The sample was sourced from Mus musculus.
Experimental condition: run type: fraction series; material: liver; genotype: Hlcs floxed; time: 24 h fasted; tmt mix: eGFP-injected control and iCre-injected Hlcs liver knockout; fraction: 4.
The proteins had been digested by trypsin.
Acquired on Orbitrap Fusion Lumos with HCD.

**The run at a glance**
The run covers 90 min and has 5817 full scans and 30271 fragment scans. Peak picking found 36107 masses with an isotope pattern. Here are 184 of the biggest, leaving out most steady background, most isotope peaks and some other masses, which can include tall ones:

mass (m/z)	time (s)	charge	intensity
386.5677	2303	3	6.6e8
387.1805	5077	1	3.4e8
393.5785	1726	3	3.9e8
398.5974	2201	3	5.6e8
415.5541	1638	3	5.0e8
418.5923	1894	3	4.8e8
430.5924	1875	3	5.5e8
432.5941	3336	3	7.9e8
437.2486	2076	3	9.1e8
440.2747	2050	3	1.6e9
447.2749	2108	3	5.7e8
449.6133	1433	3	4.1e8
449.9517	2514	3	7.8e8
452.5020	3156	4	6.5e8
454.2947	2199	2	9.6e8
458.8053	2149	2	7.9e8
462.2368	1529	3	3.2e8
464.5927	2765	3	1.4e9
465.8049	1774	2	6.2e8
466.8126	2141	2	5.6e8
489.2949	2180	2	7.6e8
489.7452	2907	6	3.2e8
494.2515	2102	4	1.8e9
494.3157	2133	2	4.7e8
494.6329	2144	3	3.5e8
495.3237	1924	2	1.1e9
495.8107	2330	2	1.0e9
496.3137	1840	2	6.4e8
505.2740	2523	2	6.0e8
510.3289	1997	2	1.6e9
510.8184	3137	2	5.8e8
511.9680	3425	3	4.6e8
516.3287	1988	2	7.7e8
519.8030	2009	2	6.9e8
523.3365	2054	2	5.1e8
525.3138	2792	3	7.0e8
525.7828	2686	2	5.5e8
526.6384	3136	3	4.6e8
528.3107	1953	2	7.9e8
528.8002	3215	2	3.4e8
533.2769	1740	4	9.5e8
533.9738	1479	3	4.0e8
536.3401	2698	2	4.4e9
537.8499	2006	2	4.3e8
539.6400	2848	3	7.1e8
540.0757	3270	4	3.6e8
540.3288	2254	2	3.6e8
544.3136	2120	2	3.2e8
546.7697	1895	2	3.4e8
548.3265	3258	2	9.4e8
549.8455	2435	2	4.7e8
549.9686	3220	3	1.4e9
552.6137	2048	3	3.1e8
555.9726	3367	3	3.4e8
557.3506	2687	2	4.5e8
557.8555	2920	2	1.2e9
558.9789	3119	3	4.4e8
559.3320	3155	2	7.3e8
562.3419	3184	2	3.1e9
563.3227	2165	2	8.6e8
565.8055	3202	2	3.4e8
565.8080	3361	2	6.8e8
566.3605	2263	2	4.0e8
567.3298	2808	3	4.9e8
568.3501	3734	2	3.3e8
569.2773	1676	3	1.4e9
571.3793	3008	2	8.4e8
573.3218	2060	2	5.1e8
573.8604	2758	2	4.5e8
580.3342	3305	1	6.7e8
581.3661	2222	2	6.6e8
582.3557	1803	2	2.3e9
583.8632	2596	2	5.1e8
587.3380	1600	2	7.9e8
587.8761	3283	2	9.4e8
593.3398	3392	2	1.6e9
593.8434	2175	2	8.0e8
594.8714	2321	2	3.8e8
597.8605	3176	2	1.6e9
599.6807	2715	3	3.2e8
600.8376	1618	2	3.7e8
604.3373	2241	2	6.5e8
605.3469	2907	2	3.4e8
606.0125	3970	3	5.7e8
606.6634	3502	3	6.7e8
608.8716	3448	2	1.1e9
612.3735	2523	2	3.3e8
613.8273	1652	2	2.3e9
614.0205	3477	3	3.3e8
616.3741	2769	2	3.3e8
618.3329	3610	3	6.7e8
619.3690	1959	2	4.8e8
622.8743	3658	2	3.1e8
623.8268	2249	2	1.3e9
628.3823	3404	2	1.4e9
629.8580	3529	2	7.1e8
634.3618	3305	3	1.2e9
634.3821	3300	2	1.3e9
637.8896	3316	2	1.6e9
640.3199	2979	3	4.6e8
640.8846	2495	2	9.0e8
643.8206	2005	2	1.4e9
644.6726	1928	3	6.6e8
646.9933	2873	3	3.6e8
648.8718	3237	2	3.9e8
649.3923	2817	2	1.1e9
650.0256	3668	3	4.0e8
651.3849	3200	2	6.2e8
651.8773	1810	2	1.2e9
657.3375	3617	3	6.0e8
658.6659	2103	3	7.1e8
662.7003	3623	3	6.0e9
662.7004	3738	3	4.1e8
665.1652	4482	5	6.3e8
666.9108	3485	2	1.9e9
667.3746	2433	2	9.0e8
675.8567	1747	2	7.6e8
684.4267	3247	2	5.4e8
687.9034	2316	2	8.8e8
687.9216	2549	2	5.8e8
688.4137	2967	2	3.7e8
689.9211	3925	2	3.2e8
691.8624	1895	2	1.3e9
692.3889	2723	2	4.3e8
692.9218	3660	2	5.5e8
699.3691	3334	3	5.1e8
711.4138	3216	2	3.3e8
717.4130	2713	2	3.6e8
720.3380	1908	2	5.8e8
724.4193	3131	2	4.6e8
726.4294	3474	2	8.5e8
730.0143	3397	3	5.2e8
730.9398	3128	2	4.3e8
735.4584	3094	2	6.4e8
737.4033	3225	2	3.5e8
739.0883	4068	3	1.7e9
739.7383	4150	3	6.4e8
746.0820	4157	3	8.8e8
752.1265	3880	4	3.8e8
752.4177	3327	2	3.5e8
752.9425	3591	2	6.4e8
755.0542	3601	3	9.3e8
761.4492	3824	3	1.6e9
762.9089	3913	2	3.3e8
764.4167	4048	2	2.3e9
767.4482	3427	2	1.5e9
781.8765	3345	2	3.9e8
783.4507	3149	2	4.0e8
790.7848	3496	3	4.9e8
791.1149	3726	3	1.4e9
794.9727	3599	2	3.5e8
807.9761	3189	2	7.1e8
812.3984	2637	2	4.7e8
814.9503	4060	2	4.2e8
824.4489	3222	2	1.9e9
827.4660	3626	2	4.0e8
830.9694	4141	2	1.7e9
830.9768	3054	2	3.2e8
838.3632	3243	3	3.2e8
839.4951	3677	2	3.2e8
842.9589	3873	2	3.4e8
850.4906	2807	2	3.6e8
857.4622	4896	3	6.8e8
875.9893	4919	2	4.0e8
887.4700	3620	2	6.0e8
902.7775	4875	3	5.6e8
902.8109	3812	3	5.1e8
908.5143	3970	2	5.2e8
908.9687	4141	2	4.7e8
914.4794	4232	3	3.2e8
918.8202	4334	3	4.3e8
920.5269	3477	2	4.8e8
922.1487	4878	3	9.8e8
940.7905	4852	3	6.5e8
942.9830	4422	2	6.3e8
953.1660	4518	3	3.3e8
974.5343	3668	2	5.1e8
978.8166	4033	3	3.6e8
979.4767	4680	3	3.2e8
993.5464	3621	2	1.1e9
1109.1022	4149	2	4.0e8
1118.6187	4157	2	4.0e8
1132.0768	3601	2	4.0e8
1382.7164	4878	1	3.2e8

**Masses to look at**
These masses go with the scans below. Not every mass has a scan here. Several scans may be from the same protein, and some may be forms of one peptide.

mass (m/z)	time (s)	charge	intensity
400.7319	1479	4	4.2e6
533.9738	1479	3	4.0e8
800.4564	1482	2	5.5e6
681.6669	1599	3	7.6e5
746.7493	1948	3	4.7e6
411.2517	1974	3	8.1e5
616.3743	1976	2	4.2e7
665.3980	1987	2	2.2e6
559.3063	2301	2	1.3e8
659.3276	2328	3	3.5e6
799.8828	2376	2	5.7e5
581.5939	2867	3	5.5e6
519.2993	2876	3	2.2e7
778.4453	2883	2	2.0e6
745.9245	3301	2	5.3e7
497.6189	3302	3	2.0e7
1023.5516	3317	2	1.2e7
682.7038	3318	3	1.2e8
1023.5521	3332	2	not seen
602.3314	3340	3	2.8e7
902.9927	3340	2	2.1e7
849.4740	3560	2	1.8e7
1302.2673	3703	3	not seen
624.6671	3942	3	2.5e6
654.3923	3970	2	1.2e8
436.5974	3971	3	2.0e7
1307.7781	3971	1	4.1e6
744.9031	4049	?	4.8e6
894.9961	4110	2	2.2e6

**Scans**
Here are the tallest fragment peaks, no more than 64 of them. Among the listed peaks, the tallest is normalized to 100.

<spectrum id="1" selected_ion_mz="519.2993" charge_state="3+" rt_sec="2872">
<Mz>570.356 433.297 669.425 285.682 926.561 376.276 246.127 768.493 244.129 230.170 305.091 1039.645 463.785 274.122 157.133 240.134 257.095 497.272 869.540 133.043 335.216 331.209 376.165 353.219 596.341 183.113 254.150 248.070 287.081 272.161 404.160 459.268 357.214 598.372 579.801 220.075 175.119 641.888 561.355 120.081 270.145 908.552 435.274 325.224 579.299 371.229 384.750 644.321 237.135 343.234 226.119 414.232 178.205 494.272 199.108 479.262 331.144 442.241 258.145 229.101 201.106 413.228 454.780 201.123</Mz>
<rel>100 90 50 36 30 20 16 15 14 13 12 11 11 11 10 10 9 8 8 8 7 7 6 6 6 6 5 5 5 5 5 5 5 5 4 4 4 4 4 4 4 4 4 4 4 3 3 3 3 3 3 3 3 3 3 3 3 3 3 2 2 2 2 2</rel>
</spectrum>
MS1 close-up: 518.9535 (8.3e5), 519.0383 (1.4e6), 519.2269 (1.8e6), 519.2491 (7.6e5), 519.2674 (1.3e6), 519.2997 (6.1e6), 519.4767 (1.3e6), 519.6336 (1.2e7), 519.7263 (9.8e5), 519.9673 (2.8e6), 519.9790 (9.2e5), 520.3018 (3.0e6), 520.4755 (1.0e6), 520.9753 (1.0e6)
Identified fragments:
376.276: y(1) +K[TMT6plex]
433.297: y(2) +G
570.356: y(3) +H
285.682: y(3)^2
669.425: y(4) +V
335.216: y(4)^2
768.493: y(5) +V
384.750: y(5)^2
869.540: y(6) +T
435.274: y(6)^2
926.561: y(7) +G
463.785: y(7)^2
1039.645: y(8) +L
598.372: y(10)^2 +GV
641.888: y(11)^2 +S
274.122: b(2) +LC[Carbamidomethyl]
908.552: y(7)-18
454.780: y(7)-18^2
246.127: a(2)
183.113: internal TV-18
201.123: internal TV
220.075: internal C[Carbamidomethyl]S-28
226.119: internal SGV-18
237.135: internal VH
240.134: internal GTV-18
244.129: internal SGV
248.070: internal C[Carbamidomethyl]S
254.150: internal LGT-18
258.145: internal GTV
272.161: internal LGT
287.081: internal C[Carbamidomethyl]SG-18
305.091: internal C[Carbamidomethyl]SG
357.214: internal SGVL
371.229: internal VLGT
404.160: internal C[Carbamidomethyl]SGV
133.043: immonium C(cam)
230.170: intact tag
Candidate peptides:
- LC[Carbamidomethyl]SGVLGTVVHGK[TMT6plex], secure
Protein: Mitochondrial carrier homolog 2 (Mtch2, Q791V5)

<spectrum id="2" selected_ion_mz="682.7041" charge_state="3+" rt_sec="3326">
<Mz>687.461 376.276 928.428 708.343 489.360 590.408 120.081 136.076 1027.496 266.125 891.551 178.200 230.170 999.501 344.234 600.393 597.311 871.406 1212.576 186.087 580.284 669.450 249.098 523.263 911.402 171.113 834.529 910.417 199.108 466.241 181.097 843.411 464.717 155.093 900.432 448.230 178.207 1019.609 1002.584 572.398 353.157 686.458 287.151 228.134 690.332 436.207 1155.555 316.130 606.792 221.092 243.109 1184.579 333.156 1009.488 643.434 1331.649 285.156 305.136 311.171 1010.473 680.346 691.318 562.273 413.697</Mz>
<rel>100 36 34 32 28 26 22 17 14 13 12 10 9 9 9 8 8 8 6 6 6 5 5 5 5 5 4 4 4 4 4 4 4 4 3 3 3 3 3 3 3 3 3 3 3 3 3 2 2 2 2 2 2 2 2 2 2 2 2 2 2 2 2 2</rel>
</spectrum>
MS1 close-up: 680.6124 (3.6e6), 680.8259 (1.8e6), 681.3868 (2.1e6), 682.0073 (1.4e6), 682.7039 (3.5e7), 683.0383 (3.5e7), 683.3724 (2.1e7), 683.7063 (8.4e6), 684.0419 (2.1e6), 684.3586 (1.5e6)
Identified fragments:
376.276: y(1) +K[TMT6plex]
489.360: y(2) +I
590.408: y(3) +T
687.461: y(4) +P
344.234: y(4)^2
834.529: y(5) +F
891.551: y(6) +G
1019.609: y(7) +Q
266.125: b(2) +HQ
353.157: b(3) +S
466.241: b(4) +L
523.263: b(5) +G
580.284: b(6) +G
708.343: b(7) +Q
871.406: b(8) +Y
436.207: b(8)^2
928.428: b(9) +G
464.717: b(9)^2
1027.496: b(10) +V
1155.555: b(11) +Q
1212.576: b(12) +G
606.792: b(12)^2
572.398: y(3)-18
669.450: y(4)-18
1002.584: y(7)-17
249.098: b(2)-17
448.230: b(4)-18
562.273: b(6)-18
690.332: b(7)-18
691.318: b(7)-17
910.417: b(9)-18
911.402: b(9)-17
1009.488: b(10)-18
1010.473: b(10)-17
680.346: a(7)
843.411: a(8)
900.432: a(9)
999.501: a(10)
1184.579: a(12)
171.113: internal LG
181.097: internal PT-18
186.087: internal GQ
199.108: internal PT
221.092: internal YG
228.134: internal VQ
243.109: internal GGQ
285.156: internal GVQ
333.156: internal QGF
120.081: immonium F
136.076: immonium Y
230.170: intact tag
Candidate peptides:
- HQSLGGQYGVQGFPTIK[TMT6plex], secure
Protein: Protein disulfide-isomerase A6 (Pdia6, Q922R8)

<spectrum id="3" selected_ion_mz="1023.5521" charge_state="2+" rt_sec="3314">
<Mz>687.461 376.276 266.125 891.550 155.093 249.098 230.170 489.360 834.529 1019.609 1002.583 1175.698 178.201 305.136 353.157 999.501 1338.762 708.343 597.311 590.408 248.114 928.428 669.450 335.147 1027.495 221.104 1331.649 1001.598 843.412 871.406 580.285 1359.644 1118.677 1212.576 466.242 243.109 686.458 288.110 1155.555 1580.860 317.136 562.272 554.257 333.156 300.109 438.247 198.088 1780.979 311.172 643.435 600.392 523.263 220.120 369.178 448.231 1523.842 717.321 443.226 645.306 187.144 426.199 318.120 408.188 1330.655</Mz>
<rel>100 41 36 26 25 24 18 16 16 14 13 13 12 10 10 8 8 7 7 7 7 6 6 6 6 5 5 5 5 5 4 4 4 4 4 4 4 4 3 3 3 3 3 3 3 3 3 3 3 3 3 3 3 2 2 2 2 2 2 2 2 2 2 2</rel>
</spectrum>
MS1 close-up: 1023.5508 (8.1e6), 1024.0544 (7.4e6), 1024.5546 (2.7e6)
The same neutral mass as scan 2, at another charge and at about the same time. The peaks in common include that scan's b(12), y(1), y(2), y(3), y(4), y(5), y(6) and y(7).
Identified fragments:
376.276: y(1) +K[TMT6plex]
489.360: y(2) +I
590.408: y(3) +T
687.461: y(4) +P
834.529: y(5) +F
891.550: y(6) +G
1019.609: y(7) +Q
1118.677: y(8) +V
1175.698: y(9) +G
1338.762: y(10) +Y
1523.842: y(12) +GQ
1580.860: y(13) +G
1780.979: y(15) +SL
266.125: b(2) +HQ
353.157: b(3) +S
466.242: b(4) +L
523.263: b(5) +G
580.285: b(6) +G
708.343: b(7) +Q
871.406: b(8) +Y
928.428: b(9) +G
1027.495: b(10) +V
1155.555: b(11) +Q
1212.576: b(12) +G
1359.644: b(13) +F
669.450: y(4)-18
1001.598: y(7)-18
1002.583: y(7)-17
248.114: b(2)-18
249.098: b(2)-17
335.147: b(3)-18
448.231: b(4)-18
562.272: b(6)-18
438.247: a(4)
843.412: a(8)
999.501: a(10)
1331.649: a(13)
243.109: internal GGQ
333.156: internal QGF
230.170: intact tag
Candidate peptides:
- HQSLGGQYGVQGFPTIK[TMT6plex], secure
Protein: Protein disulfide-isomerase A6 (Pdia6, Q922R8)

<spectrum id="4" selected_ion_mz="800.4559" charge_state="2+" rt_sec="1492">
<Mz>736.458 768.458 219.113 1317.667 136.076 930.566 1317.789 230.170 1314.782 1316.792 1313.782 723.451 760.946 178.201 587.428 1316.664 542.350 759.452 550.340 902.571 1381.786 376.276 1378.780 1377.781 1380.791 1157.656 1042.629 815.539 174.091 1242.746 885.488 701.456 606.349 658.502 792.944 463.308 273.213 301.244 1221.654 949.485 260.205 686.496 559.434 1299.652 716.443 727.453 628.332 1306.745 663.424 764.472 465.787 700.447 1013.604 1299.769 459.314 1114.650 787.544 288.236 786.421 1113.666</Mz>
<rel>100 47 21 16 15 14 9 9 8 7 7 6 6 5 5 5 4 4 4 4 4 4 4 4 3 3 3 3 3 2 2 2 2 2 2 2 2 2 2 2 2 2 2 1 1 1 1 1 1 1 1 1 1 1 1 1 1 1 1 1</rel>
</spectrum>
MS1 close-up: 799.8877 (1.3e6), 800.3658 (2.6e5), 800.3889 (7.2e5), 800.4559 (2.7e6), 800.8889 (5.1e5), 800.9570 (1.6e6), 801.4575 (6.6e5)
Identified fragments:
376.276: y(1) +K[TMT6plex]
587.428: b(1) +[TMT6plex]-K[TMT6plex]
686.496: b(2) +V
815.539: b(3) +E
930.566: b(4) +D
465.787: b(4)^2
459.314: y(2)-64
606.349: y(3)-64
949.485: y(6)-64
1013.604: b(5)-64
559.434: a(1)
658.502: a(2)
787.544: a(3)
902.571: a(4)
768.458: prec-64^2
230.170: intact tag
Candidate peptides:
- [TMT6plex]-K[TMT6plex]VEDM[Oxidation]M[Oxidation]K[TMT6plex], probable
Protein: Elongation factor 2 (Eef2, P58252)

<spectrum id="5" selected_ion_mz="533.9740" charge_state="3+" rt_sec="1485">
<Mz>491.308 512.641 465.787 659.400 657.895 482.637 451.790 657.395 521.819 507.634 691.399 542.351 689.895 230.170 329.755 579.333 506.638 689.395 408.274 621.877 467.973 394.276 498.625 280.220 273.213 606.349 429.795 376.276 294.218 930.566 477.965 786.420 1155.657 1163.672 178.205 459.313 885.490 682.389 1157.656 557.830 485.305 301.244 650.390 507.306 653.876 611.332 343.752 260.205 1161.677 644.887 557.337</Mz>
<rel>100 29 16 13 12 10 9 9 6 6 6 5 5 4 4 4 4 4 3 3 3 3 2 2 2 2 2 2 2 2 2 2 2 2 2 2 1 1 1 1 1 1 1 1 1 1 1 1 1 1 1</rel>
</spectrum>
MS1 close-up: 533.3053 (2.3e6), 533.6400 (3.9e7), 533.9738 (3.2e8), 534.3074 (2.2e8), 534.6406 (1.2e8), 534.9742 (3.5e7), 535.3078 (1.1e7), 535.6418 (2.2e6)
The same neutral mass as scan 4, in a different charge state and at about the same time. The peaks in common include scan 4's b(4), b(4)^2 and y(1).
Identified fragments:
376.276: y(1) +K[TMT6plex]
294.218: b(1)^2 +[TMT6plex]-K[TMT6plex]
343.752: b(2)^2 +V
408.274: b(3)^2 +E
930.566: b(4) +D
465.787: b(4)^2
459.313: y(2)-64
606.349: y(3)-64
512.641: prec-64^3
230.170: intact tag
Candidate peptides:
- [TMT6plex]-K[TMT6plex]VEDM[Oxidation]M[Oxidation]K[TMT6plex], probable
Protein: Elongation factor 2 (Eef2, P58252)

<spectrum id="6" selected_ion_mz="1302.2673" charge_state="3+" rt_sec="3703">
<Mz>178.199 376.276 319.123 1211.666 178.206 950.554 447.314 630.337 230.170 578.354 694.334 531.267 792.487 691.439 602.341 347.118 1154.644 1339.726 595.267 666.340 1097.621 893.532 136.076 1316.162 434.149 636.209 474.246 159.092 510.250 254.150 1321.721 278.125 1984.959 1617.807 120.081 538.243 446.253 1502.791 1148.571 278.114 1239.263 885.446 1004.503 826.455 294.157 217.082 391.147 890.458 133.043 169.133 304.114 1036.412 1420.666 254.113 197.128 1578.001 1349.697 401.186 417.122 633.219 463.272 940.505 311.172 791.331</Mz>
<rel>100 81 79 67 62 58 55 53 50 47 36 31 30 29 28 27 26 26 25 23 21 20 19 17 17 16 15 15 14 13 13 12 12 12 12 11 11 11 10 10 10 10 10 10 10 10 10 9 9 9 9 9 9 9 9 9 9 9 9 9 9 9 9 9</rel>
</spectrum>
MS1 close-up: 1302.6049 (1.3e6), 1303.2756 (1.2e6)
Identified fragments:
376.276: y(1) +K[TMT6plex]
447.314: y(2) +A
578.354: y(3) +M
691.439: y(4) +L
792.487: y(5) +T
893.532: y(6) +T
950.554: y(7) +G
1097.621: y(8) +F
1154.644: y(9) +G
1211.666: y(10) +G
1339.726: y(11) +Q
1502.791: y(12) +Y
347.118: b(2) +C[Carbamidomethyl]W
434.149: b(3) +S
636.209: b(5) +SD
1321.721: y(11)-18
1984.959: y(17)-17
133.043: a(1)
319.123: a(2)
169.133: internal PV-28
197.128: internal PV
217.082: internal DT
254.150: internal VPG
278.114: internal YN
294.157: internal HGV
304.114: internal SDT
311.172: internal NPV
391.147: internal SSDT
401.186: internal PGVM[Oxidation]
538.243: internal PGVM[Oxidation]H
595.267: internal PGVM[Oxidation]HG
120.081: immonium F
136.076: immonium Y
159.092: immonium W
230.170: intact tag
Candidate peptides:
- C[Carbamidomethyl]WSSDTYNPVPGVM[Oxidation]HGVPSSNNYQGGFGTTLMAK[TMT6plex], uncertain
- C[Carbamidomethyl]WSSDTYNPVP[Oxidation]GVMHGVPSSNNYQGGFGTTLMAK[TMT6plex], outside chance
Protein: 3-hydroxyisobutyrate dehydrogenase, mitochondrial (Hibadh, Q99L13)

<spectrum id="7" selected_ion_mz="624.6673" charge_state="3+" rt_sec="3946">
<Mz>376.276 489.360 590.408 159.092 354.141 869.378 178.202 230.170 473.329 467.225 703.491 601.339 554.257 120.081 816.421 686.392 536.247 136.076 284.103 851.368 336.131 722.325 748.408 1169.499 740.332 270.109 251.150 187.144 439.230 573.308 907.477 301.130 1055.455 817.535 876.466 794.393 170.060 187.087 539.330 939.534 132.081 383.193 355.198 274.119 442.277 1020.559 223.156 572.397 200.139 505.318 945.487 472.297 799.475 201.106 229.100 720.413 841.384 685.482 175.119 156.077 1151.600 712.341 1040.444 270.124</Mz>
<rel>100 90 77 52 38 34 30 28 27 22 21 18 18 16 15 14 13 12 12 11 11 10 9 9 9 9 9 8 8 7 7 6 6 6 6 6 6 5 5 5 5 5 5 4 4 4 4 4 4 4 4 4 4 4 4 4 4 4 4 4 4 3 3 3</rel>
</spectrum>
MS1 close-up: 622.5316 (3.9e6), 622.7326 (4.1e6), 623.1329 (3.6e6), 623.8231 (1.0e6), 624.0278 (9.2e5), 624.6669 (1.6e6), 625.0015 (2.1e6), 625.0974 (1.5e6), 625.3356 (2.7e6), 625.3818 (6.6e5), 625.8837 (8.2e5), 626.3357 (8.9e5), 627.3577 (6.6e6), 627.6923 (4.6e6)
Identified fragments:
376.276: y(1) +K[TMT6plex]
489.360: y(2) +I
590.408: y(3) +T
703.491: y(4) +L
817.535: y(5) +N
354.141: b(3) +TDH
467.225: b(4) +L
554.257: b(5) +S
740.332: b(6) +W
869.378: b(7) +E
1055.455: b(8) +W
1169.499: b(9) +N
572.397: y(3)-18
685.482: y(4)-18
336.131: b(3)-18
536.247: b(5)-18
722.325: b(6)-18
851.368: b(7)-18
439.230: a(4)
712.341: a(6)
841.384: a(7)
223.156: internal HL-28
251.150: internal HL
274.119: internal SW
301.130: internal WN
159.092: immonium W
230.170: intact tag
Candidate peptides:
- TDHLSWEWNLTIK[TMT6plex], secure
Protein: Rho GDP-dissociation inhibitor 1 (Arhgdia, Q99PT1)

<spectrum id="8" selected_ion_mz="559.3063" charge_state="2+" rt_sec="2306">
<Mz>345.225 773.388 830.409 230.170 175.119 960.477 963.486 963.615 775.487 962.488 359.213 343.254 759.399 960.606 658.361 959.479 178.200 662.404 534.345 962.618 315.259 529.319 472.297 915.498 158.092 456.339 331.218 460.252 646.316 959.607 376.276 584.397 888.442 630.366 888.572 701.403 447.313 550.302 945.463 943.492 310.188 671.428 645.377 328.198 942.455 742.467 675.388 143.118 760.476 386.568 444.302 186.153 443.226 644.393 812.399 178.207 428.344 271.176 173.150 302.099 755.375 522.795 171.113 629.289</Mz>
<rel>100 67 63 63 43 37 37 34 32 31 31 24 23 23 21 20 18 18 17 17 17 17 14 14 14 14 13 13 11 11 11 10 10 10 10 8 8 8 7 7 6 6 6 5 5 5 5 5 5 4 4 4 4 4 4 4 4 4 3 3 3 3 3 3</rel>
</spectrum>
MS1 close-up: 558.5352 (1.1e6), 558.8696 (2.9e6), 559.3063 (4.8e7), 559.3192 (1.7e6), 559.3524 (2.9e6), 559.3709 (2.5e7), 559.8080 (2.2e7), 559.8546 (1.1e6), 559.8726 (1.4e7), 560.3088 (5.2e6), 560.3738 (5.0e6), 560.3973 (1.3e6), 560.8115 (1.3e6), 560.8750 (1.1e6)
Identified fragments:
175.119: y(1) +R
345.225: y(3) +GL
460.252: y(4) +D
646.316: y(6) +GE
759.399: y(7) +L
359.213: b(1) +[TMT6plex]-E
472.297: b(2) +L
529.319: b(3) +G
658.361: b(4) +E
773.388: b(5) +D
830.409: b(6) +G
943.492: b(7) +L
158.092: y(1)-17
271.176: y(2)-17
328.198: y(3)-17
443.226: y(4)-17
629.289: y(6)-17
755.375: b(5)-18
812.399: b(6)-18
331.218: a(1)
444.302: a(2)
630.366: a(4)
915.498: a(7)
550.302: prec-18^2
143.118: internal LG-28
171.113: internal LG
302.099: internal GED
230.170: intact tag
Candidate peptides:
- [TMT6plex]-ELGEDGLR, secure
Protein: Aldehyde dehydrogenase X, mitochondrial (Aldh1b1, Q9CZS1)

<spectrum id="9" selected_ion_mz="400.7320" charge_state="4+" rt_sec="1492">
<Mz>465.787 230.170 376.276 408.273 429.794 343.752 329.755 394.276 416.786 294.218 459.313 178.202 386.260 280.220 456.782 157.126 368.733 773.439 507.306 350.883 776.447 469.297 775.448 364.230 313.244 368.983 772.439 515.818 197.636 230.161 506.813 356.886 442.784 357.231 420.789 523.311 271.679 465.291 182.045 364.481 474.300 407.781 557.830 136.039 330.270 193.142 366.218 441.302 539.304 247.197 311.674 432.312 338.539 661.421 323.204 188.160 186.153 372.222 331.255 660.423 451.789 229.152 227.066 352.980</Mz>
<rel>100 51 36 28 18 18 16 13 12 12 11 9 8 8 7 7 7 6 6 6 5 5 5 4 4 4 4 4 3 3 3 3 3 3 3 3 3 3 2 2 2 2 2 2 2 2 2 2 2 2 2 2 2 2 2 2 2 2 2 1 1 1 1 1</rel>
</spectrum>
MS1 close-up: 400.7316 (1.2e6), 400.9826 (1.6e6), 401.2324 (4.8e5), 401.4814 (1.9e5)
The same neutral mass as scan 5, in a different charge state and at about the same time. The peaks in common include scan 5's b(1)^2, b(2)^2, b(3)^2, b(4)^2 and y(1).
Identified fragments:
376.276: y(1) +K[TMT6plex]
523.311: y(2) +M[Oxidation]
294.218: b(1)^2 +[TMT6plex]-K[TMT6plex]
343.752: b(2)^2 +V
408.273: b(3)^2 +E
465.787: b(4)^2 +D
539.304: b(5)^2 +M[Oxidation]
459.313: y(2)-64
456.782: b(4)-18^2
230.170: intact tag
Candidate peptides:
- [TMT6plex]-K[TMT6plex]VEDM[Oxidation]M[Oxidation]K[TMT6plex], secure
Protein: Elongation factor 2 (Eef2, P58252)

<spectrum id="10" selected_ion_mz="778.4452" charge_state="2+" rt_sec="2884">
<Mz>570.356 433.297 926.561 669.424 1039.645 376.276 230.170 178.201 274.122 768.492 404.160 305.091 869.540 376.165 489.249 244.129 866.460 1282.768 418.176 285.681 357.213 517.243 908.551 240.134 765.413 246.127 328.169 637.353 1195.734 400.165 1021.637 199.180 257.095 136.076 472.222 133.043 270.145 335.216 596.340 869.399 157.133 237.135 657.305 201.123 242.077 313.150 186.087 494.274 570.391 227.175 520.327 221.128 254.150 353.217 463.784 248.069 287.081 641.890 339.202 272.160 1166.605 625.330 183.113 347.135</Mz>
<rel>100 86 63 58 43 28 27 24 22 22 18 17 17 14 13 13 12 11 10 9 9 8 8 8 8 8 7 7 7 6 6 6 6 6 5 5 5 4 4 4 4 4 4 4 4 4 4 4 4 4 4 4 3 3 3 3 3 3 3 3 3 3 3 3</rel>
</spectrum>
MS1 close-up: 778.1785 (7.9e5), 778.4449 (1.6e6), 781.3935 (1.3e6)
Same neutral mass as scan 1, at another charge and at about the same time. Recurring here: scan 1's y(3), y(4), y(5), y(6), y(7), y(7)^2, y(8) and y(11)^2.
Identified fragments:
376.276: y(1) +K[TMT6plex]
433.297: y(2) +G
570.356: y(3) +H
669.424: y(4) +V
768.492: y(5) +V
869.540: y(6) +T
926.561: y(7) +G
463.784: y(7)^2
1039.645: y(8) +L
520.327: y(8)^2
1195.734: y(10) +GV
1282.768: y(11) +S
641.890: y(11)^2
274.122: b(2) +LC[Carbamidomethyl]
418.176: b(4) +SG
517.243: b(5) +V
908.551: y(7)-18
1021.637: y(8)-18
400.165: b(4)-18
246.127: a(2)
489.249: a(5)
183.113: internal TV-18
201.123: internal TV
237.135: internal VH
244.129: internal SGV
248.069: internal C[Carbamidomethyl]S
254.150: internal LGT-18
272.160: internal LGT
287.081: internal C[Carbamidomethyl]SG-18
305.091: internal C[Carbamidomethyl]SG
357.213: internal SGVL
404.160: internal C[Carbamidomethyl]SGV
133.043: immonium C(cam)
230.170: intact tag
Candidate peptides:
- LC[Carbamidomethyl]SGVLGTVVHGK[TMT6plex], secure
Protein: Mitochondrial carrier homolog 2 (Mtch2, Q791V5)

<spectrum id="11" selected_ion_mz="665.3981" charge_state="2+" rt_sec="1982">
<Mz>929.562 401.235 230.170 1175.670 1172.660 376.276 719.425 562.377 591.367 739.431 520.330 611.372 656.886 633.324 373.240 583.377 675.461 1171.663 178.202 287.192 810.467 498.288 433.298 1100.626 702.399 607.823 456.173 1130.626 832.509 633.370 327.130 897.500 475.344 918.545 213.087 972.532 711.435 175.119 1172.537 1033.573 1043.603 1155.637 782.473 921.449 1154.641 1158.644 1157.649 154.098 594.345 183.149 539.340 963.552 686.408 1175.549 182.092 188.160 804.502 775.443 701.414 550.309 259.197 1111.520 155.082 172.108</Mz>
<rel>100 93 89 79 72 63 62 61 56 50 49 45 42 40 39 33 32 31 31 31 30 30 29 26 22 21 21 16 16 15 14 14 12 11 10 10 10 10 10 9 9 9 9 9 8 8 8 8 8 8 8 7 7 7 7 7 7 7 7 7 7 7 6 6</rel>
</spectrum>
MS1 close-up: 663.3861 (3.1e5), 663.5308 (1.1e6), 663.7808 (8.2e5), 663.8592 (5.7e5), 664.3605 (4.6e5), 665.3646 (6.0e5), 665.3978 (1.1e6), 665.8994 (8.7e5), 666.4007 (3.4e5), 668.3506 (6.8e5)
Identified fragments:
376.276: y(1) +K[TMT6plex]
433.298: y(2) +G
520.330: y(3) +S
591.367: y(4) +A
719.425: y(5) +Q
832.509: y(6) +I
929.562: y(7) +P
1043.603: y(8) +N
287.192: b(1) +[TMT6plex]-G
401.235: b(2) +N
498.288: b(3) +P
611.372: b(4) +I
739.431: b(5) +Q
810.467: b(6) +A
897.500: b(7) +S
701.414: y(5)-18
702.399: y(5)-17
594.345: b(4)-17
259.197: a(1)
373.240: a(2)
583.377: a(4)
711.435: a(5)
782.473: a(6)
656.886: prec-17^2
230.170: intact tag
Candidate peptides:
- [TMT6plex]-GNPIQASGK[TMT6plex], secure
Protein: 3'-5' exoribonuclease HELZ2 (Helz2, E9QAM5)

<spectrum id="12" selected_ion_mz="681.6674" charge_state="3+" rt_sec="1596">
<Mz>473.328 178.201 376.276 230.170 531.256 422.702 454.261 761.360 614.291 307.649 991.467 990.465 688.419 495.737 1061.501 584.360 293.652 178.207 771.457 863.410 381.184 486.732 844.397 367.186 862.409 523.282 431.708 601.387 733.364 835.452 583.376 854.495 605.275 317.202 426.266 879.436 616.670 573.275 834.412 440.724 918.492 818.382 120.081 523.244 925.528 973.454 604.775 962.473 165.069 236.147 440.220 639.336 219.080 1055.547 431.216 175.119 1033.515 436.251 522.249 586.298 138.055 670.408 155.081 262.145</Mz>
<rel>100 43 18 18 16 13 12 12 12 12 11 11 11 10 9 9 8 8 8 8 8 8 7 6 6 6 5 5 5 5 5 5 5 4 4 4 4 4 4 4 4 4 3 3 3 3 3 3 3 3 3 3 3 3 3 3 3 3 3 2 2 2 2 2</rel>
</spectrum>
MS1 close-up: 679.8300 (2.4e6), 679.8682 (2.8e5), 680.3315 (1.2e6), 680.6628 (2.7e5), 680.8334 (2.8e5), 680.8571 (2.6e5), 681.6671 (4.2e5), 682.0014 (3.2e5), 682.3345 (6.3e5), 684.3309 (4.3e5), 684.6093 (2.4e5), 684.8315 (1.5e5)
Identified fragments:
376.276: y(1) +K[TMT6plex]
473.328: y(2) +P
601.387: y(3) +Q
688.419: y(4) +S
835.452: y(5) +M[Oxidation]
317.202: b(1) +[TMT6plex]-S
454.261: b(2) +H
614.291: b(3) +C[Carbamidomethyl]
307.649: b(3)^2
761.360: b(4) +F
381.184: b(4)^2
862.409: b(5) +T
431.708: b(5)^2
990.465: b(6) +Q
495.737: b(6)^2
1061.501: b(7) +A
531.256: b(7)^2
604.775: b(8)^2 +M[Oxidation]
583.376: y(3)-18
584.360: y(3)-17
670.408: y(4)-18
771.457: y(5)-64
918.492: y(6)-64
436.251: b(2)-18
844.397: b(5)-18
422.702: b(5)-18^2
486.732: b(6)-18^2
522.249: b(7)-18^2
426.266: a(2)
586.298: a(3)
733.364: a(4)
834.412: a(5)
962.473: a(6)
1033.515: a(7)
219.080: internal AM[Oxidation]
120.081: immonium F
230.170: intact tag
605.275: b(8)^2 iso1
991.467: b(6) iso1
Candidate peptides:
- [TMT6plex]-SHC[Carbamidomethyl]FTQAM[Oxidation]M[Oxidation]SQPK[TMT6plex], secure
Protein: Phosphatidylethanolamine N-methyltransferase (Pemt, Q61907)

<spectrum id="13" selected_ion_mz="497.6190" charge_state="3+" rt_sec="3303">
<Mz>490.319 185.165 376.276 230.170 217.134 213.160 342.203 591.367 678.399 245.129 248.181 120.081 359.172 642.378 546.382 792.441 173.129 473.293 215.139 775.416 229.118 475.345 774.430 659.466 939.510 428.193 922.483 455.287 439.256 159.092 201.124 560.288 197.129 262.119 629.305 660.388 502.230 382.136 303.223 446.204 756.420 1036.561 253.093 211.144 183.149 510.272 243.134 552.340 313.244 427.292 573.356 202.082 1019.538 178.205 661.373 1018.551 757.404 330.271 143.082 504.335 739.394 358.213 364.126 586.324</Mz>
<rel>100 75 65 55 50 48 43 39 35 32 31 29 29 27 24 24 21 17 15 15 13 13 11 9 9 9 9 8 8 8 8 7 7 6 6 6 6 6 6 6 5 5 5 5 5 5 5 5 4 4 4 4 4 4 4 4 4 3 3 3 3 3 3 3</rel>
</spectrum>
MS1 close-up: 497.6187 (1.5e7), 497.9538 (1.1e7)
Identified fragments:
376.276: y(1) +K[TMT6plex]
490.319: y(2) +N
591.367: y(3) +T
678.399: y(4) +S
792.441: y(5) +N
939.510: y(6) +F
1036.561: y(7) +P
213.160: b(2) +IV
342.203: b(3) +E
455.287: b(4) +I
552.340: b(5) +P
473.293: y(2)-17
573.356: y(3)-18
660.388: y(4)-18
661.373: y(4)-17
774.430: y(5)-18
775.416: y(5)-17
922.483: y(6)-17
1018.551: y(7)-18
1019.538: y(7)-17
510.272: y(7)-17^2
185.165: a(2)
427.292: a(4)
183.149: internal IP-28
201.124: internal VE-28
202.082: internal NS
211.144: internal IP
215.139: internal EI-28
217.134: internal PF-28
229.118: internal VE
243.134: internal EI
245.129: internal PF
262.119: internal FN
358.213: internal IPF
359.172: internal PFN
439.256: internal VEIP
446.204: internal PFNS
120.081: immonium F
230.170: intact tag
Candidate peptides:
- IVEIPFNSTNK[TMT6plex], secure
Protein: Sodium/potassium-transporting ATPase subunit alpha-1 (Atp1a1, Q8VDN2)

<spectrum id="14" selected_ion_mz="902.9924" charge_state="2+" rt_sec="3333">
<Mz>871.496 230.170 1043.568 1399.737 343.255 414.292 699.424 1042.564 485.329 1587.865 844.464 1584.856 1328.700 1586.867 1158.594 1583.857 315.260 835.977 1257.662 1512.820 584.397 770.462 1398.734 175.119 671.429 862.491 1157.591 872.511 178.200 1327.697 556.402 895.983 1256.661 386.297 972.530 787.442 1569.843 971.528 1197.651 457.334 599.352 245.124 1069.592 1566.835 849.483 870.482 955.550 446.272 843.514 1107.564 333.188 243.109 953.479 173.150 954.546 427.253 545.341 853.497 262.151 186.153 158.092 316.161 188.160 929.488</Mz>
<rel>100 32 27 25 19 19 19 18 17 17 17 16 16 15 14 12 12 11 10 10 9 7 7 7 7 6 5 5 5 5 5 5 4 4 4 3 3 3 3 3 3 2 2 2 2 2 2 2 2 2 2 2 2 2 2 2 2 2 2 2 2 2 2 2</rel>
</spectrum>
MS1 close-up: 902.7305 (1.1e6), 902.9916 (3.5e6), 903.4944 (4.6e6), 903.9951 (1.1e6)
Identified fragments:
175.119: y(1) +R
262.151: y(2) +S
333.188: y(3) +A
446.272: y(4) +L
545.341: y(5) +V
787.442: y(7) +NQ
343.255: b(1) +[TMT6plex]-L
414.292: b(2) +A
485.329: b(3) +A
584.397: b(4) +V
699.424: b(5) +D
770.462: b(6) +A
158.092: y(1)-17
245.124: y(2)-17
316.161: y(3)-17
870.482: y(8)-64
971.528: y(9)-64
1042.564: y(10)-64
1157.591: y(11)-64
1256.661: y(12)-64
1327.697: y(13)-64
1398.734: y(14)-64
853.497: b(7)-18
954.546: b(8)-64
315.260: a(1)
386.297: a(2)
457.334: a(3)
556.402: a(4)
671.429: a(5)
243.109: internal NQ
230.170: intact tag
972.530: y(9)-64 iso1
Candidate peptides:
- [TMT6plex]-LAAVDATM[Oxidation]NQVLASR, secure
Protein: a variant or close relative of Protein disulfide-isomerase A6 (Pdia6, Q922R8)

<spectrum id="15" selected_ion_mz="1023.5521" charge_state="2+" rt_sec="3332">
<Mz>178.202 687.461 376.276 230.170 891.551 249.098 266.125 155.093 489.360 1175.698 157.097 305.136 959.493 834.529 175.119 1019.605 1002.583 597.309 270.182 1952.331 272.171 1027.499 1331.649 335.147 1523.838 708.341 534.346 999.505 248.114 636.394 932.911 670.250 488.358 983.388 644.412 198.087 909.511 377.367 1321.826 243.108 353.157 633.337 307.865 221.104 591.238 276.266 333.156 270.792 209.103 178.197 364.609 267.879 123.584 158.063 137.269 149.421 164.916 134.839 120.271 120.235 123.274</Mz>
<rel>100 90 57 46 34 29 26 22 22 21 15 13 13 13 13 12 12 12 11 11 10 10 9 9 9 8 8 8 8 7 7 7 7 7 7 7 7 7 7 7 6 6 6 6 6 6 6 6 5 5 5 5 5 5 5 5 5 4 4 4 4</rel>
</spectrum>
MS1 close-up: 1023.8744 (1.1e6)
The same precursor as scan 3 and at about the same time. Recurring here: that scan's y(1), y(2), y(4), y(5), y(6), y(7), y(9) and y(12).
Identified fragments:
376.276: y(1) +K[TMT6plex]
489.360: y(2) +I
687.461: y(4) +PT
834.529: y(5) +F
891.551: y(6) +G
1019.605: y(7) +Q
1175.698: y(9) +GV
1523.838: y(12) +GQY
266.125: b(2) +HQ
353.157: b(3) +S
708.341: b(7)
1027.499: b(10) +YGV
1002.583: y(7)-17
248.114: b(2)-18
249.098: b(2)-17
335.147: b(3)-18
999.505: a(10)
157.097: internal GV
243.108: internal GGQ
333.156: internal QGF
230.170: intact tag
Candidate peptides:
- HQSLGGQYGVQGFPTIK[TMT6plex], secure
Protein: Protein disulfide-isomerase A6 (Pdia6, Q922R8)

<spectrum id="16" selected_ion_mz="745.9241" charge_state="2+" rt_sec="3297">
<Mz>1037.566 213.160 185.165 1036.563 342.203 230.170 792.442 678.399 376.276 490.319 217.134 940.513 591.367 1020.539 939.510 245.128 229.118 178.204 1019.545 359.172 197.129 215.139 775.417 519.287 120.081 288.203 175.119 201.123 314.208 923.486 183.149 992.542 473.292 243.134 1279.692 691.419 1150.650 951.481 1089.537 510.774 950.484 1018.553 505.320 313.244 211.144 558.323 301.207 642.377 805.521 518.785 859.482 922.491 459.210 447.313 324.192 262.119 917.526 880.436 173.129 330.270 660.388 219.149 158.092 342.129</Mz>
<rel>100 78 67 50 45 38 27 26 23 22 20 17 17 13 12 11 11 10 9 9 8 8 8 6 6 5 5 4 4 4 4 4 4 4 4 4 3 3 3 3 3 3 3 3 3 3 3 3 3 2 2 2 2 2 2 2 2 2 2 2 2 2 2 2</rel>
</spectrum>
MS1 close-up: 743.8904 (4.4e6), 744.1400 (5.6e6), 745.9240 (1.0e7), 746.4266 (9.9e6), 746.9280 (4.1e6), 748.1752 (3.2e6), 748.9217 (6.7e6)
Same neutral mass as scan 13, in a different charge state and at about the same time. Shared peaks include that scan's b(3), y(1), y(2), y(3), y(4), y(5), y(6) and y(7).
Identified fragments:
376.276: y(1) +K[TMT6plex]
490.319: y(2) +N
591.367: y(3) +T
678.399: y(4) +S
792.442: y(5) +N
939.510: y(6) +F
1036.563: y(7) +P
518.785: y(7)^2
213.160: b(2) +IV
342.203: b(3) +E
473.292: y(2)-17
660.388: y(4)-18
775.417: y(5)-17
922.491: y(6)-17
1018.553: y(7)-18
1019.545: y(7)-17
324.192: b(3)-18
185.165: a(2)
314.208: a(3)
183.149: internal IP-28
201.123: internal VE-28
211.144: internal IP
215.139: internal EI-28
217.134: internal PF-28
229.118: internal VE
243.134: internal EI
245.128: internal PF
262.119: internal FN
359.172: internal PFN
120.081: immonium F
230.170: intact tag
Candidate peptides:
- IVEIPFNSTNK[TMT6plex], secure
Protein: Sodium/potassium-transporting ATPase subunit alpha-1 (Atp1a1, Q8VDN2)

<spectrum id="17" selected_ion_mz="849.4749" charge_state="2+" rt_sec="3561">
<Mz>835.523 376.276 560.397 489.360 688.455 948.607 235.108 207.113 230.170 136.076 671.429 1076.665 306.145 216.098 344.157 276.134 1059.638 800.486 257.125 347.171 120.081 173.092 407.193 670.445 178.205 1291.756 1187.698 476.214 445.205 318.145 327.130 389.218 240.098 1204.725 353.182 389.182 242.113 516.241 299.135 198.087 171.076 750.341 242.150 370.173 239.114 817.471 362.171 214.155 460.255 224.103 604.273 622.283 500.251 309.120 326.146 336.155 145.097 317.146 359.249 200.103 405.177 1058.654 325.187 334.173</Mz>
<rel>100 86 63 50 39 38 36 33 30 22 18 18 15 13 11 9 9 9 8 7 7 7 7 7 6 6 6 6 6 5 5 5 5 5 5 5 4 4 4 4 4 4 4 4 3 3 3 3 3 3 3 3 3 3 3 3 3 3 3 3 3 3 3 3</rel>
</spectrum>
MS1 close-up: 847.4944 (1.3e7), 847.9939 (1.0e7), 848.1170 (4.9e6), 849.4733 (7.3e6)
Identified fragments:
376.276: y(1) +K[TMT6plex]
489.360: y(2) +I
560.397: y(3) +A
688.455: y(4) +Q
835.523: y(5) +F
948.607: y(6) +I
1076.665: y(7) +Q
1204.725: y(8) +Q
1291.756: y(9) +S
235.108: b(2) +AY
306.145: b(3) +A
407.193: b(4) +T
622.283: b(6) +SQ
750.341: b(7) +Q
359.249: y(1)-17
670.445: y(4)-18
671.429: y(4)-17
1059.638: y(7)-17
1187.698: y(8)-17
389.182: b(4)-18
476.214: b(5)-18
604.273: b(6)-18
207.113: a(2)
145.097: internal AT-28
173.092: internal AT
198.087: internal SQ-18
200.103: internal QA
214.155: internal QI-28
216.098: internal SQ
242.150: internal QI
257.125: internal QQ
276.134: internal FQ
299.135: internal TSQ-18
317.146: internal TSQ
318.145: internal YAT-18
326.146: internal SQQ-18
336.155: internal YAT
344.157: internal SQQ
347.171: internal FQA
389.218: internal QIF
445.205: internal TSQQ
460.255: internal IFQA
120.081: immonium F
136.076: immonium Y
230.170: intact tag
Candidate peptides:
- AYATSQQIFQAIK[TMT6plex], secure
Protein: MICOS complex subunit Mic27 (Apool, Q78IK4)

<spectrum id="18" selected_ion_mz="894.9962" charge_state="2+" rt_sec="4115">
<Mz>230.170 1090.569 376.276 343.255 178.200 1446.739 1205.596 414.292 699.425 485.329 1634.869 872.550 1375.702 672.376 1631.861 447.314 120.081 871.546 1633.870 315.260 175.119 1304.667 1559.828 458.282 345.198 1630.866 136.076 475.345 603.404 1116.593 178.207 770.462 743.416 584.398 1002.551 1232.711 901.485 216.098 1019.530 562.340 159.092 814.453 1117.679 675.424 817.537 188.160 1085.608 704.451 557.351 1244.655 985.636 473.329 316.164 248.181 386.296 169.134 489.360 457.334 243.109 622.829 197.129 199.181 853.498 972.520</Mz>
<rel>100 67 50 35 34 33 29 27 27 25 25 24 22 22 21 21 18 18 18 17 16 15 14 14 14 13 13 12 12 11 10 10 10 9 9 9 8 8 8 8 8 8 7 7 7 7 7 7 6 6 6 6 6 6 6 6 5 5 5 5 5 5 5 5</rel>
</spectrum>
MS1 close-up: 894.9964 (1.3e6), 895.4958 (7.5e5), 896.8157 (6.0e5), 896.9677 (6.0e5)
Compared with scan 14, the neutral mass is about 15.99 Da lighter. The peaks in common include scan 14's b(1), b(2), b(3), b(4), b(5), b(6) and y(1).
Identified fragments:
175.119: y(1) +R
1019.530: y(9)
1090.569: y(10) +A
1205.596: y(11) +D
1304.667: y(12) +V
1375.702: y(13) +A
1446.739: y(14) +A
343.255: b(1) +[TMT6plex]-L
414.292: b(2) +A
485.329: b(3) +A
584.398: b(4) +V
699.425: b(5) +D
770.462: b(6) +A
1002.551: b(8) +TM
1116.593: b(9) +N
1244.655: b(10) +Q
316.164: y(3)-17
853.498: b(7)-18
315.260: a(1)
386.296: a(2)
457.334: a(3)
230.170: intact tag
Candidate peptides:
- [TMT6plex]-LAAVDATMNQVLASR, secure
Protein: a variant or close relative of Protein disulfide-isomerase A6 (Pdia6, Q922R8)

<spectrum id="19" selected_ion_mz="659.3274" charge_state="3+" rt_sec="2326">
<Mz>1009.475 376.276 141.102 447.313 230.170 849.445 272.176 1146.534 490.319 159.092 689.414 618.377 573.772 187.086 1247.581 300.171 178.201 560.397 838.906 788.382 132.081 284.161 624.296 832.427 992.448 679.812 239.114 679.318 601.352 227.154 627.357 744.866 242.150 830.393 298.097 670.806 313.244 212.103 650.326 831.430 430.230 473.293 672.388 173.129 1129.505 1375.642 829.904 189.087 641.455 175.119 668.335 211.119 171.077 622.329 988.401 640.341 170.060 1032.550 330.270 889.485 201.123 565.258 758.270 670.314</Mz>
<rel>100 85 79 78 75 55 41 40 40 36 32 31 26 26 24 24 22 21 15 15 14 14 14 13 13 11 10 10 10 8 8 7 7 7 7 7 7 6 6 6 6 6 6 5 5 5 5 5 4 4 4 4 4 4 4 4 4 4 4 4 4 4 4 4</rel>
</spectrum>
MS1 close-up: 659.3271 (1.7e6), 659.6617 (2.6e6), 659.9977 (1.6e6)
Identified fragments:
376.276: y(1) +K[TMT6plex]
490.319: y(2) +N
618.377: y(3) +Q
689.414: y(4) +A
849.445: y(5) +C[Carbamidomethyl]
1009.475: y(6) +C[Carbamidomethyl]
1146.534: y(7) +H
573.772: y(7)^2
1247.581: y(8) +T
624.296: y(8)^2
1375.642: y(9) +Q
744.866: y(10)^2 +L
788.382: y(11)^2 +S
838.906: y(12)^2 +T
300.171: b(2) +LW
473.293: y(2)-17
601.352: y(3)-17
672.388: y(4)-17
992.448: y(6)-17
1129.505: y(7)-17
565.258: y(7)-17^2
679.318: y(9)-18^2
829.904: y(12)-18^2
830.393: y(12)-17^2
272.176: a(2)
171.077: internal TS-18
173.129: internal SL-28
189.087: internal TS
201.123: internal SL
211.119: internal TH-28
239.114: internal TH
242.150: internal LQ
298.097: internal HC[Carbamidomethyl]
430.230: internal TSLQ
159.092: immonium W
230.170: intact tag
Candidate peptides:
- LWTSLQTHC[Carbamidomethyl]C[Carbamidomethyl]AQNK[TMT6plex], secure
Protein: Lysosomal protective protein (Ctsa, P16675)

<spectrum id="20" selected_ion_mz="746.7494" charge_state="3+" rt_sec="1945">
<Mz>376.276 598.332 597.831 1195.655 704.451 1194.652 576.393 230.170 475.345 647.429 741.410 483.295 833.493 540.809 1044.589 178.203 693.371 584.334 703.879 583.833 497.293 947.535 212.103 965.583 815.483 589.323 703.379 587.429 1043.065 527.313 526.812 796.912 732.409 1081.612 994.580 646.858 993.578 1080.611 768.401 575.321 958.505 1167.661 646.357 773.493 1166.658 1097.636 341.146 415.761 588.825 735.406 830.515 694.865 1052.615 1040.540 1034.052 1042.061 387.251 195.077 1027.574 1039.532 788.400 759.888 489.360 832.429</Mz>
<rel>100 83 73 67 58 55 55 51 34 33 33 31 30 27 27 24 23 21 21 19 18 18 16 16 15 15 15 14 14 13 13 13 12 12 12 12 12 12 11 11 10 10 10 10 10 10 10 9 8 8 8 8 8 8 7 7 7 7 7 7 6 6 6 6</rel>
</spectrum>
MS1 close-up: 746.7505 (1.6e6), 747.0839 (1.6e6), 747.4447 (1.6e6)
Identified fragments:
376.276: y(1) +K[TMT6plex]
475.345: y(2) +V
576.393: y(3) +T
647.429: y(4) +A
704.451: y(5) +G
833.493: y(6) +E
947.535: y(7) +N
1044.589: y(8) +P
587.429: b(1) +[TMT6plex]-K[TMT6plex]
773.493: b(3) +GE
387.251: b(3)^2
830.515: b(4) +G
415.761: b(4)^2
993.578: b(5) +Y
497.293: b(5)^2
1080.611: b(6) +S
540.809: b(6)^2
1194.652: b(7) +N
597.831: b(7)^2
646.357: b(8)^2 +P
703.379: b(9)^2 +N
815.483: y(6)-18
588.825: b(7)-18^2
589.323: b(7)-17^2
694.865: b(9)-17^2
965.583: a(5)
1052.615: a(6)
1166.658: a(7)
212.103: internal NP
341.146: internal PNE
230.170: intact tag
598.332: b(7)^2 iso1
646.858: b(8)^2 iso1
703.879: b(9)^2 iso1
994.580: b(5) iso1
1081.612: b(6) iso1
1167.661: a(7) iso1
1195.655: b(7) iso1
Candidate peptides:
- [TMT6plex]-K[TMT6plex]GEGYSNPNEGATVK[TMT6plex], secure
Protein: Peptidyl-prolyl cis-trans isomerase FKBP5 (Fkbp5, Q64378)

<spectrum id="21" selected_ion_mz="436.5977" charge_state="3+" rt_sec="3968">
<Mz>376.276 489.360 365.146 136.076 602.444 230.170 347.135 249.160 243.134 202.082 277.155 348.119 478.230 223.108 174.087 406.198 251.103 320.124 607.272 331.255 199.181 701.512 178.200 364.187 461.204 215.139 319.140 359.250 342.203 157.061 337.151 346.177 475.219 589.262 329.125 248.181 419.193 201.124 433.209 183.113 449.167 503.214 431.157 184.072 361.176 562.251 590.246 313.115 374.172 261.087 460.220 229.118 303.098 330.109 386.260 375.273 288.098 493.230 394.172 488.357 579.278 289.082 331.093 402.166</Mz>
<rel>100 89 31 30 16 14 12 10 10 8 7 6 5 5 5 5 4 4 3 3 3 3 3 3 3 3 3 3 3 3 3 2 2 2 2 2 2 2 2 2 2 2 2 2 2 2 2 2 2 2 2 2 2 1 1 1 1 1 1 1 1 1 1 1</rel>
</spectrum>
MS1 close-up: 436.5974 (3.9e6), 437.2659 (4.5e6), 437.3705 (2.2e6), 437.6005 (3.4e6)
Identified fragments:
376.276: y(1) +K[TMT6plex]
489.360: y(2) +L
602.444: y(3) +L
701.512: y(4) +V
202.082: b(2) +NS
365.146: b(3) +Y
478.230: b(4) +L
607.272: b(5) +E
359.250: y(1)-17
184.072: b(2)-18
347.135: b(3)-18
348.119: b(3)-17
460.220: b(4)-18
461.204: b(4)-17
589.262: b(5)-18
590.246: b(5)-17
174.087: a(2)
337.151: a(3)
579.278: a(5)
201.124: internal EV-28
215.139: internal LE-28
223.108: internal SY-28
229.118: internal EV
243.134: internal LE
249.160: internal YL-28
251.103: internal SY
277.155: internal YL
342.203: internal LEV
346.177: internal SYL-18
364.187: internal SYL
406.198: internal YLE
493.230: internal SYLE
136.076: immonium Y
230.170: intact tag
Candidate peptides:
- NSYLEVLLK[TMT6plex], secure
Protein: Protein disulfide-isomerase A6 (Pdia6, Q922R8)

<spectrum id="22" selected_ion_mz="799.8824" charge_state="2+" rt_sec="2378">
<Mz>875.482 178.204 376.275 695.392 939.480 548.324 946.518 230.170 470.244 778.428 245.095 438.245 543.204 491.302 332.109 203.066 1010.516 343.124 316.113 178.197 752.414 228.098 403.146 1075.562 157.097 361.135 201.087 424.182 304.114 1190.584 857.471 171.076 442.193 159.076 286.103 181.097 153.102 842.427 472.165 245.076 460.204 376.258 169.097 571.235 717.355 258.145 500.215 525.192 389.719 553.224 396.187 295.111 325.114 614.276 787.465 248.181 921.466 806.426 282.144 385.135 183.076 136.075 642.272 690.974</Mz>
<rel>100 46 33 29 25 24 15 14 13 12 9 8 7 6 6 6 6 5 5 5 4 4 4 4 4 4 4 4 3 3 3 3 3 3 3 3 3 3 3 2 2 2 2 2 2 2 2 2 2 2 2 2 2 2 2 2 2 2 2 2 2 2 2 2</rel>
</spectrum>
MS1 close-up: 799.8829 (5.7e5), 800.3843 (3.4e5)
Identified fragments:
376.275: y(1) +K[TMT6plex]
491.302: y(2) +D
548.324: y(3) +G
695.392: y(4) +F
842.427: y(5) +M[Oxidation]
939.480: y(6) +P
470.244: y(6)^2
1010.516: y(7) +A
157.097: b(2) +VG
258.145: b(3) +T
460.204: b(5) +SD
778.428: y(5)-64
875.482: y(6)-64
921.466: y(6)-18
438.245: y(6)-64^2
946.518: y(7)-64
1075.562: y(8)-64
1190.584: y(9)-64
442.193: b(5)-18
571.235: b(6)-18
642.272: b(7)-18
286.103: internal TSD-18
304.114: internal TSD
316.113: internal DEA
332.109: internal SDE
361.135: internal GTSD
403.146: internal SDEA
230.170: intact tag
Candidate peptides:
- VGTSDEAPM[Oxidation]FGDK[TMT6plex], secure
Protein: Peptidyl-prolyl cis-trans isomerase FKBP5 (Fkbp5, Q64378)

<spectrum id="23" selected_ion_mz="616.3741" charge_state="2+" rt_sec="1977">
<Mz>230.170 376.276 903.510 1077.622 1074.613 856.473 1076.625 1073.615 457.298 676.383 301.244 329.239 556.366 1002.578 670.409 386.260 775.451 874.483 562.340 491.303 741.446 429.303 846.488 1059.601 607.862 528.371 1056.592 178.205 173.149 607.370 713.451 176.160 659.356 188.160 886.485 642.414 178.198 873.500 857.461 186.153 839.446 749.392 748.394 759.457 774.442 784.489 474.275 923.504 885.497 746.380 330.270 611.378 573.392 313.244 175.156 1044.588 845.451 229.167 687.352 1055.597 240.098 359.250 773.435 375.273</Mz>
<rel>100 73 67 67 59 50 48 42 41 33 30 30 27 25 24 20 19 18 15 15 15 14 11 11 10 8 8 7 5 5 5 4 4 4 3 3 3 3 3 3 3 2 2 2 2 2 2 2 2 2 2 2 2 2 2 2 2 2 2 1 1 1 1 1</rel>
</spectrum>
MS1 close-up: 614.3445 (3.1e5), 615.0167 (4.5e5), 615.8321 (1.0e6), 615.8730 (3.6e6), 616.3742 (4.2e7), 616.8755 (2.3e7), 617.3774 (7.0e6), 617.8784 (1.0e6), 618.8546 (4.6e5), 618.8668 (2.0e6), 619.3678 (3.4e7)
Identified fragments:
376.276: y(1) +K[TMT6plex]
491.303: y(2) +D
562.340: y(3) +A
676.383: y(4) +N
775.451: y(5) +V
846.488: y(6) +A
903.510: y(7) +G
329.239: b(1) +[TMT6plex]-V
386.260: b(2) +G
457.298: b(3) +A
556.366: b(4) +V
670.409: b(5) +N
741.446: b(6) +A
856.473: b(7) +D
359.250: y(1)-17
474.275: y(2)-17
659.356: y(4)-17
885.497: y(7)-18
886.485: y(7)-17
839.446: b(7)-17
301.244: a(1)
429.303: a(3)
528.371: a(4)
642.414: a(5)
713.451: a(6)
607.370: prec-18^2
607.862: prec-17^2
230.170: intact tag
Candidate peptides:
- [TMT6plex]-VGAVNADK[TMT6plex], secure
Protein: Protein disulfide-isomerase A6 (Pdia6, Q922R8)

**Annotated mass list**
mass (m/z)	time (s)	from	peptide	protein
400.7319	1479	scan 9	[TMT6plex]-K[TMT6plex]VEDM[Oxidation]M[Oxidation]K[TMT6plex]	Eef2
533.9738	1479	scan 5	[TMT6plex]-K[TMT6plex]VEDM[Oxidation]M[Oxidation]K[TMT6plex]	Eef2
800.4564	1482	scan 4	[TMT6plex]-K[TMT6plex]VEDM[Oxidation]M[Oxidation]K[TMT6plex]	Eef2
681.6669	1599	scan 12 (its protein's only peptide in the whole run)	[TMT6plex]-SHC[Carbamidomethyl]FTQAM[Oxidation]M[Oxidation]SQPK[TMT6plex]	Pemt (rests on one peptide)
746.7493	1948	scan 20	[TMT6plex]-K[TMT6plex]GEGYSNPNEGATVK[TMT6plex]	Fkbp5
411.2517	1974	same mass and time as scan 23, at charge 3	[TMT6plex]-VGAVNADK[TMT6plex]	Pdia6
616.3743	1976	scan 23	[TMT6plex]-VGAVNADK[TMT6plex]	Pdia6
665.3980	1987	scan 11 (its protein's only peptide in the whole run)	[TMT6plex]-GNPIQASGK[TMT6plex]	Helz2 (rests on one peptide)
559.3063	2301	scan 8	[TMT6plex]-ELGEDGLR	Aldh1b1
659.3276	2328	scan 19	LWTSLQTHC[Carbamidomethyl]C[Carbamidomethyl]AQNK[TMT6plex]	Ctsa
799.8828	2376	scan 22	VGTSDEAPM[Oxidation]FGDK[TMT6plex]	Fkbp5
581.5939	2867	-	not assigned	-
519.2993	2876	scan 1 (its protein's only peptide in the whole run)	LC[Carbamidomethyl]SGVLGTVVHGK[TMT6plex]	Mtch2 (rests on one peptide)
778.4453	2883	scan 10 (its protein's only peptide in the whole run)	LC[Carbamidomethyl]SGVLGTVVHGK[TMT6plex]	Mtch2 (rests on one peptide)
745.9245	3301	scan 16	IVEIPFNSTNK[TMT6plex]	Atp1a1
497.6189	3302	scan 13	IVEIPFNSTNK[TMT6plex]	Atp1a1
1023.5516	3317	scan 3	HQSLGGQYGVQGFPTIK[TMT6plex]	Pdia6
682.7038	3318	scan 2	HQSLGGQYGVQGFPTIK[TMT6plex]	Pdia6
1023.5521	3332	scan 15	HQSLGGQYGVQGFPTIK[TMT6plex]	Pdia6
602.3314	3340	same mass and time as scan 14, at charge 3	[TMT6plex]-LAAVDATM[Oxidation]NQVLASR	a variant or close relative of Pdia6
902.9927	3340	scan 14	[TMT6plex]-LAAVDATM[Oxidation]NQVLASR	a variant or close relative of Pdia6
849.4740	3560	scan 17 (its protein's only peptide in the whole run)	AYATSQQIFQAIK[TMT6plex]	Apool (rests on one peptide)
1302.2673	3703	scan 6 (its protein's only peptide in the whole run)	C[Carbamidomethyl]WSSDTYNPVPGVM[Oxidation]HGVPSSNNYQGGFGTTLMAK[TMT6plex] (site uncertain)	Hibadh (rests on one peptide)
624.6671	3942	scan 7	TDHLSWEWNLTIK[TMT6plex]	Arhgdia
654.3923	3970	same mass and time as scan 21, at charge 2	NSYLEVLLK[TMT6plex]	Pdia6
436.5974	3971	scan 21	NSYLEVLLK[TMT6plex]	Pdia6
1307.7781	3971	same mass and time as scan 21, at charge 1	NSYLEVLLK[TMT6plex]	Pdia6
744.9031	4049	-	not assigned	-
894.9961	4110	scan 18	[TMT6plex]-LAAVDATMNQVLASR	a variant or close relative of Pdia6

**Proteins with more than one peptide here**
- Scans 2, 3, 14, 15, 18, 21 and 23: 4 peptides of Protein disulfide-isomerase A6 (Pdia6, Q922R8) or of its close relatives.
- Scans 20 and 22: 2 peptides of Peptidyl-prolyl cis-trans isomerase FKBP5 (Fkbp5, Q64378). These scans cover residues 40-52 and 155-169 of its 456 residues.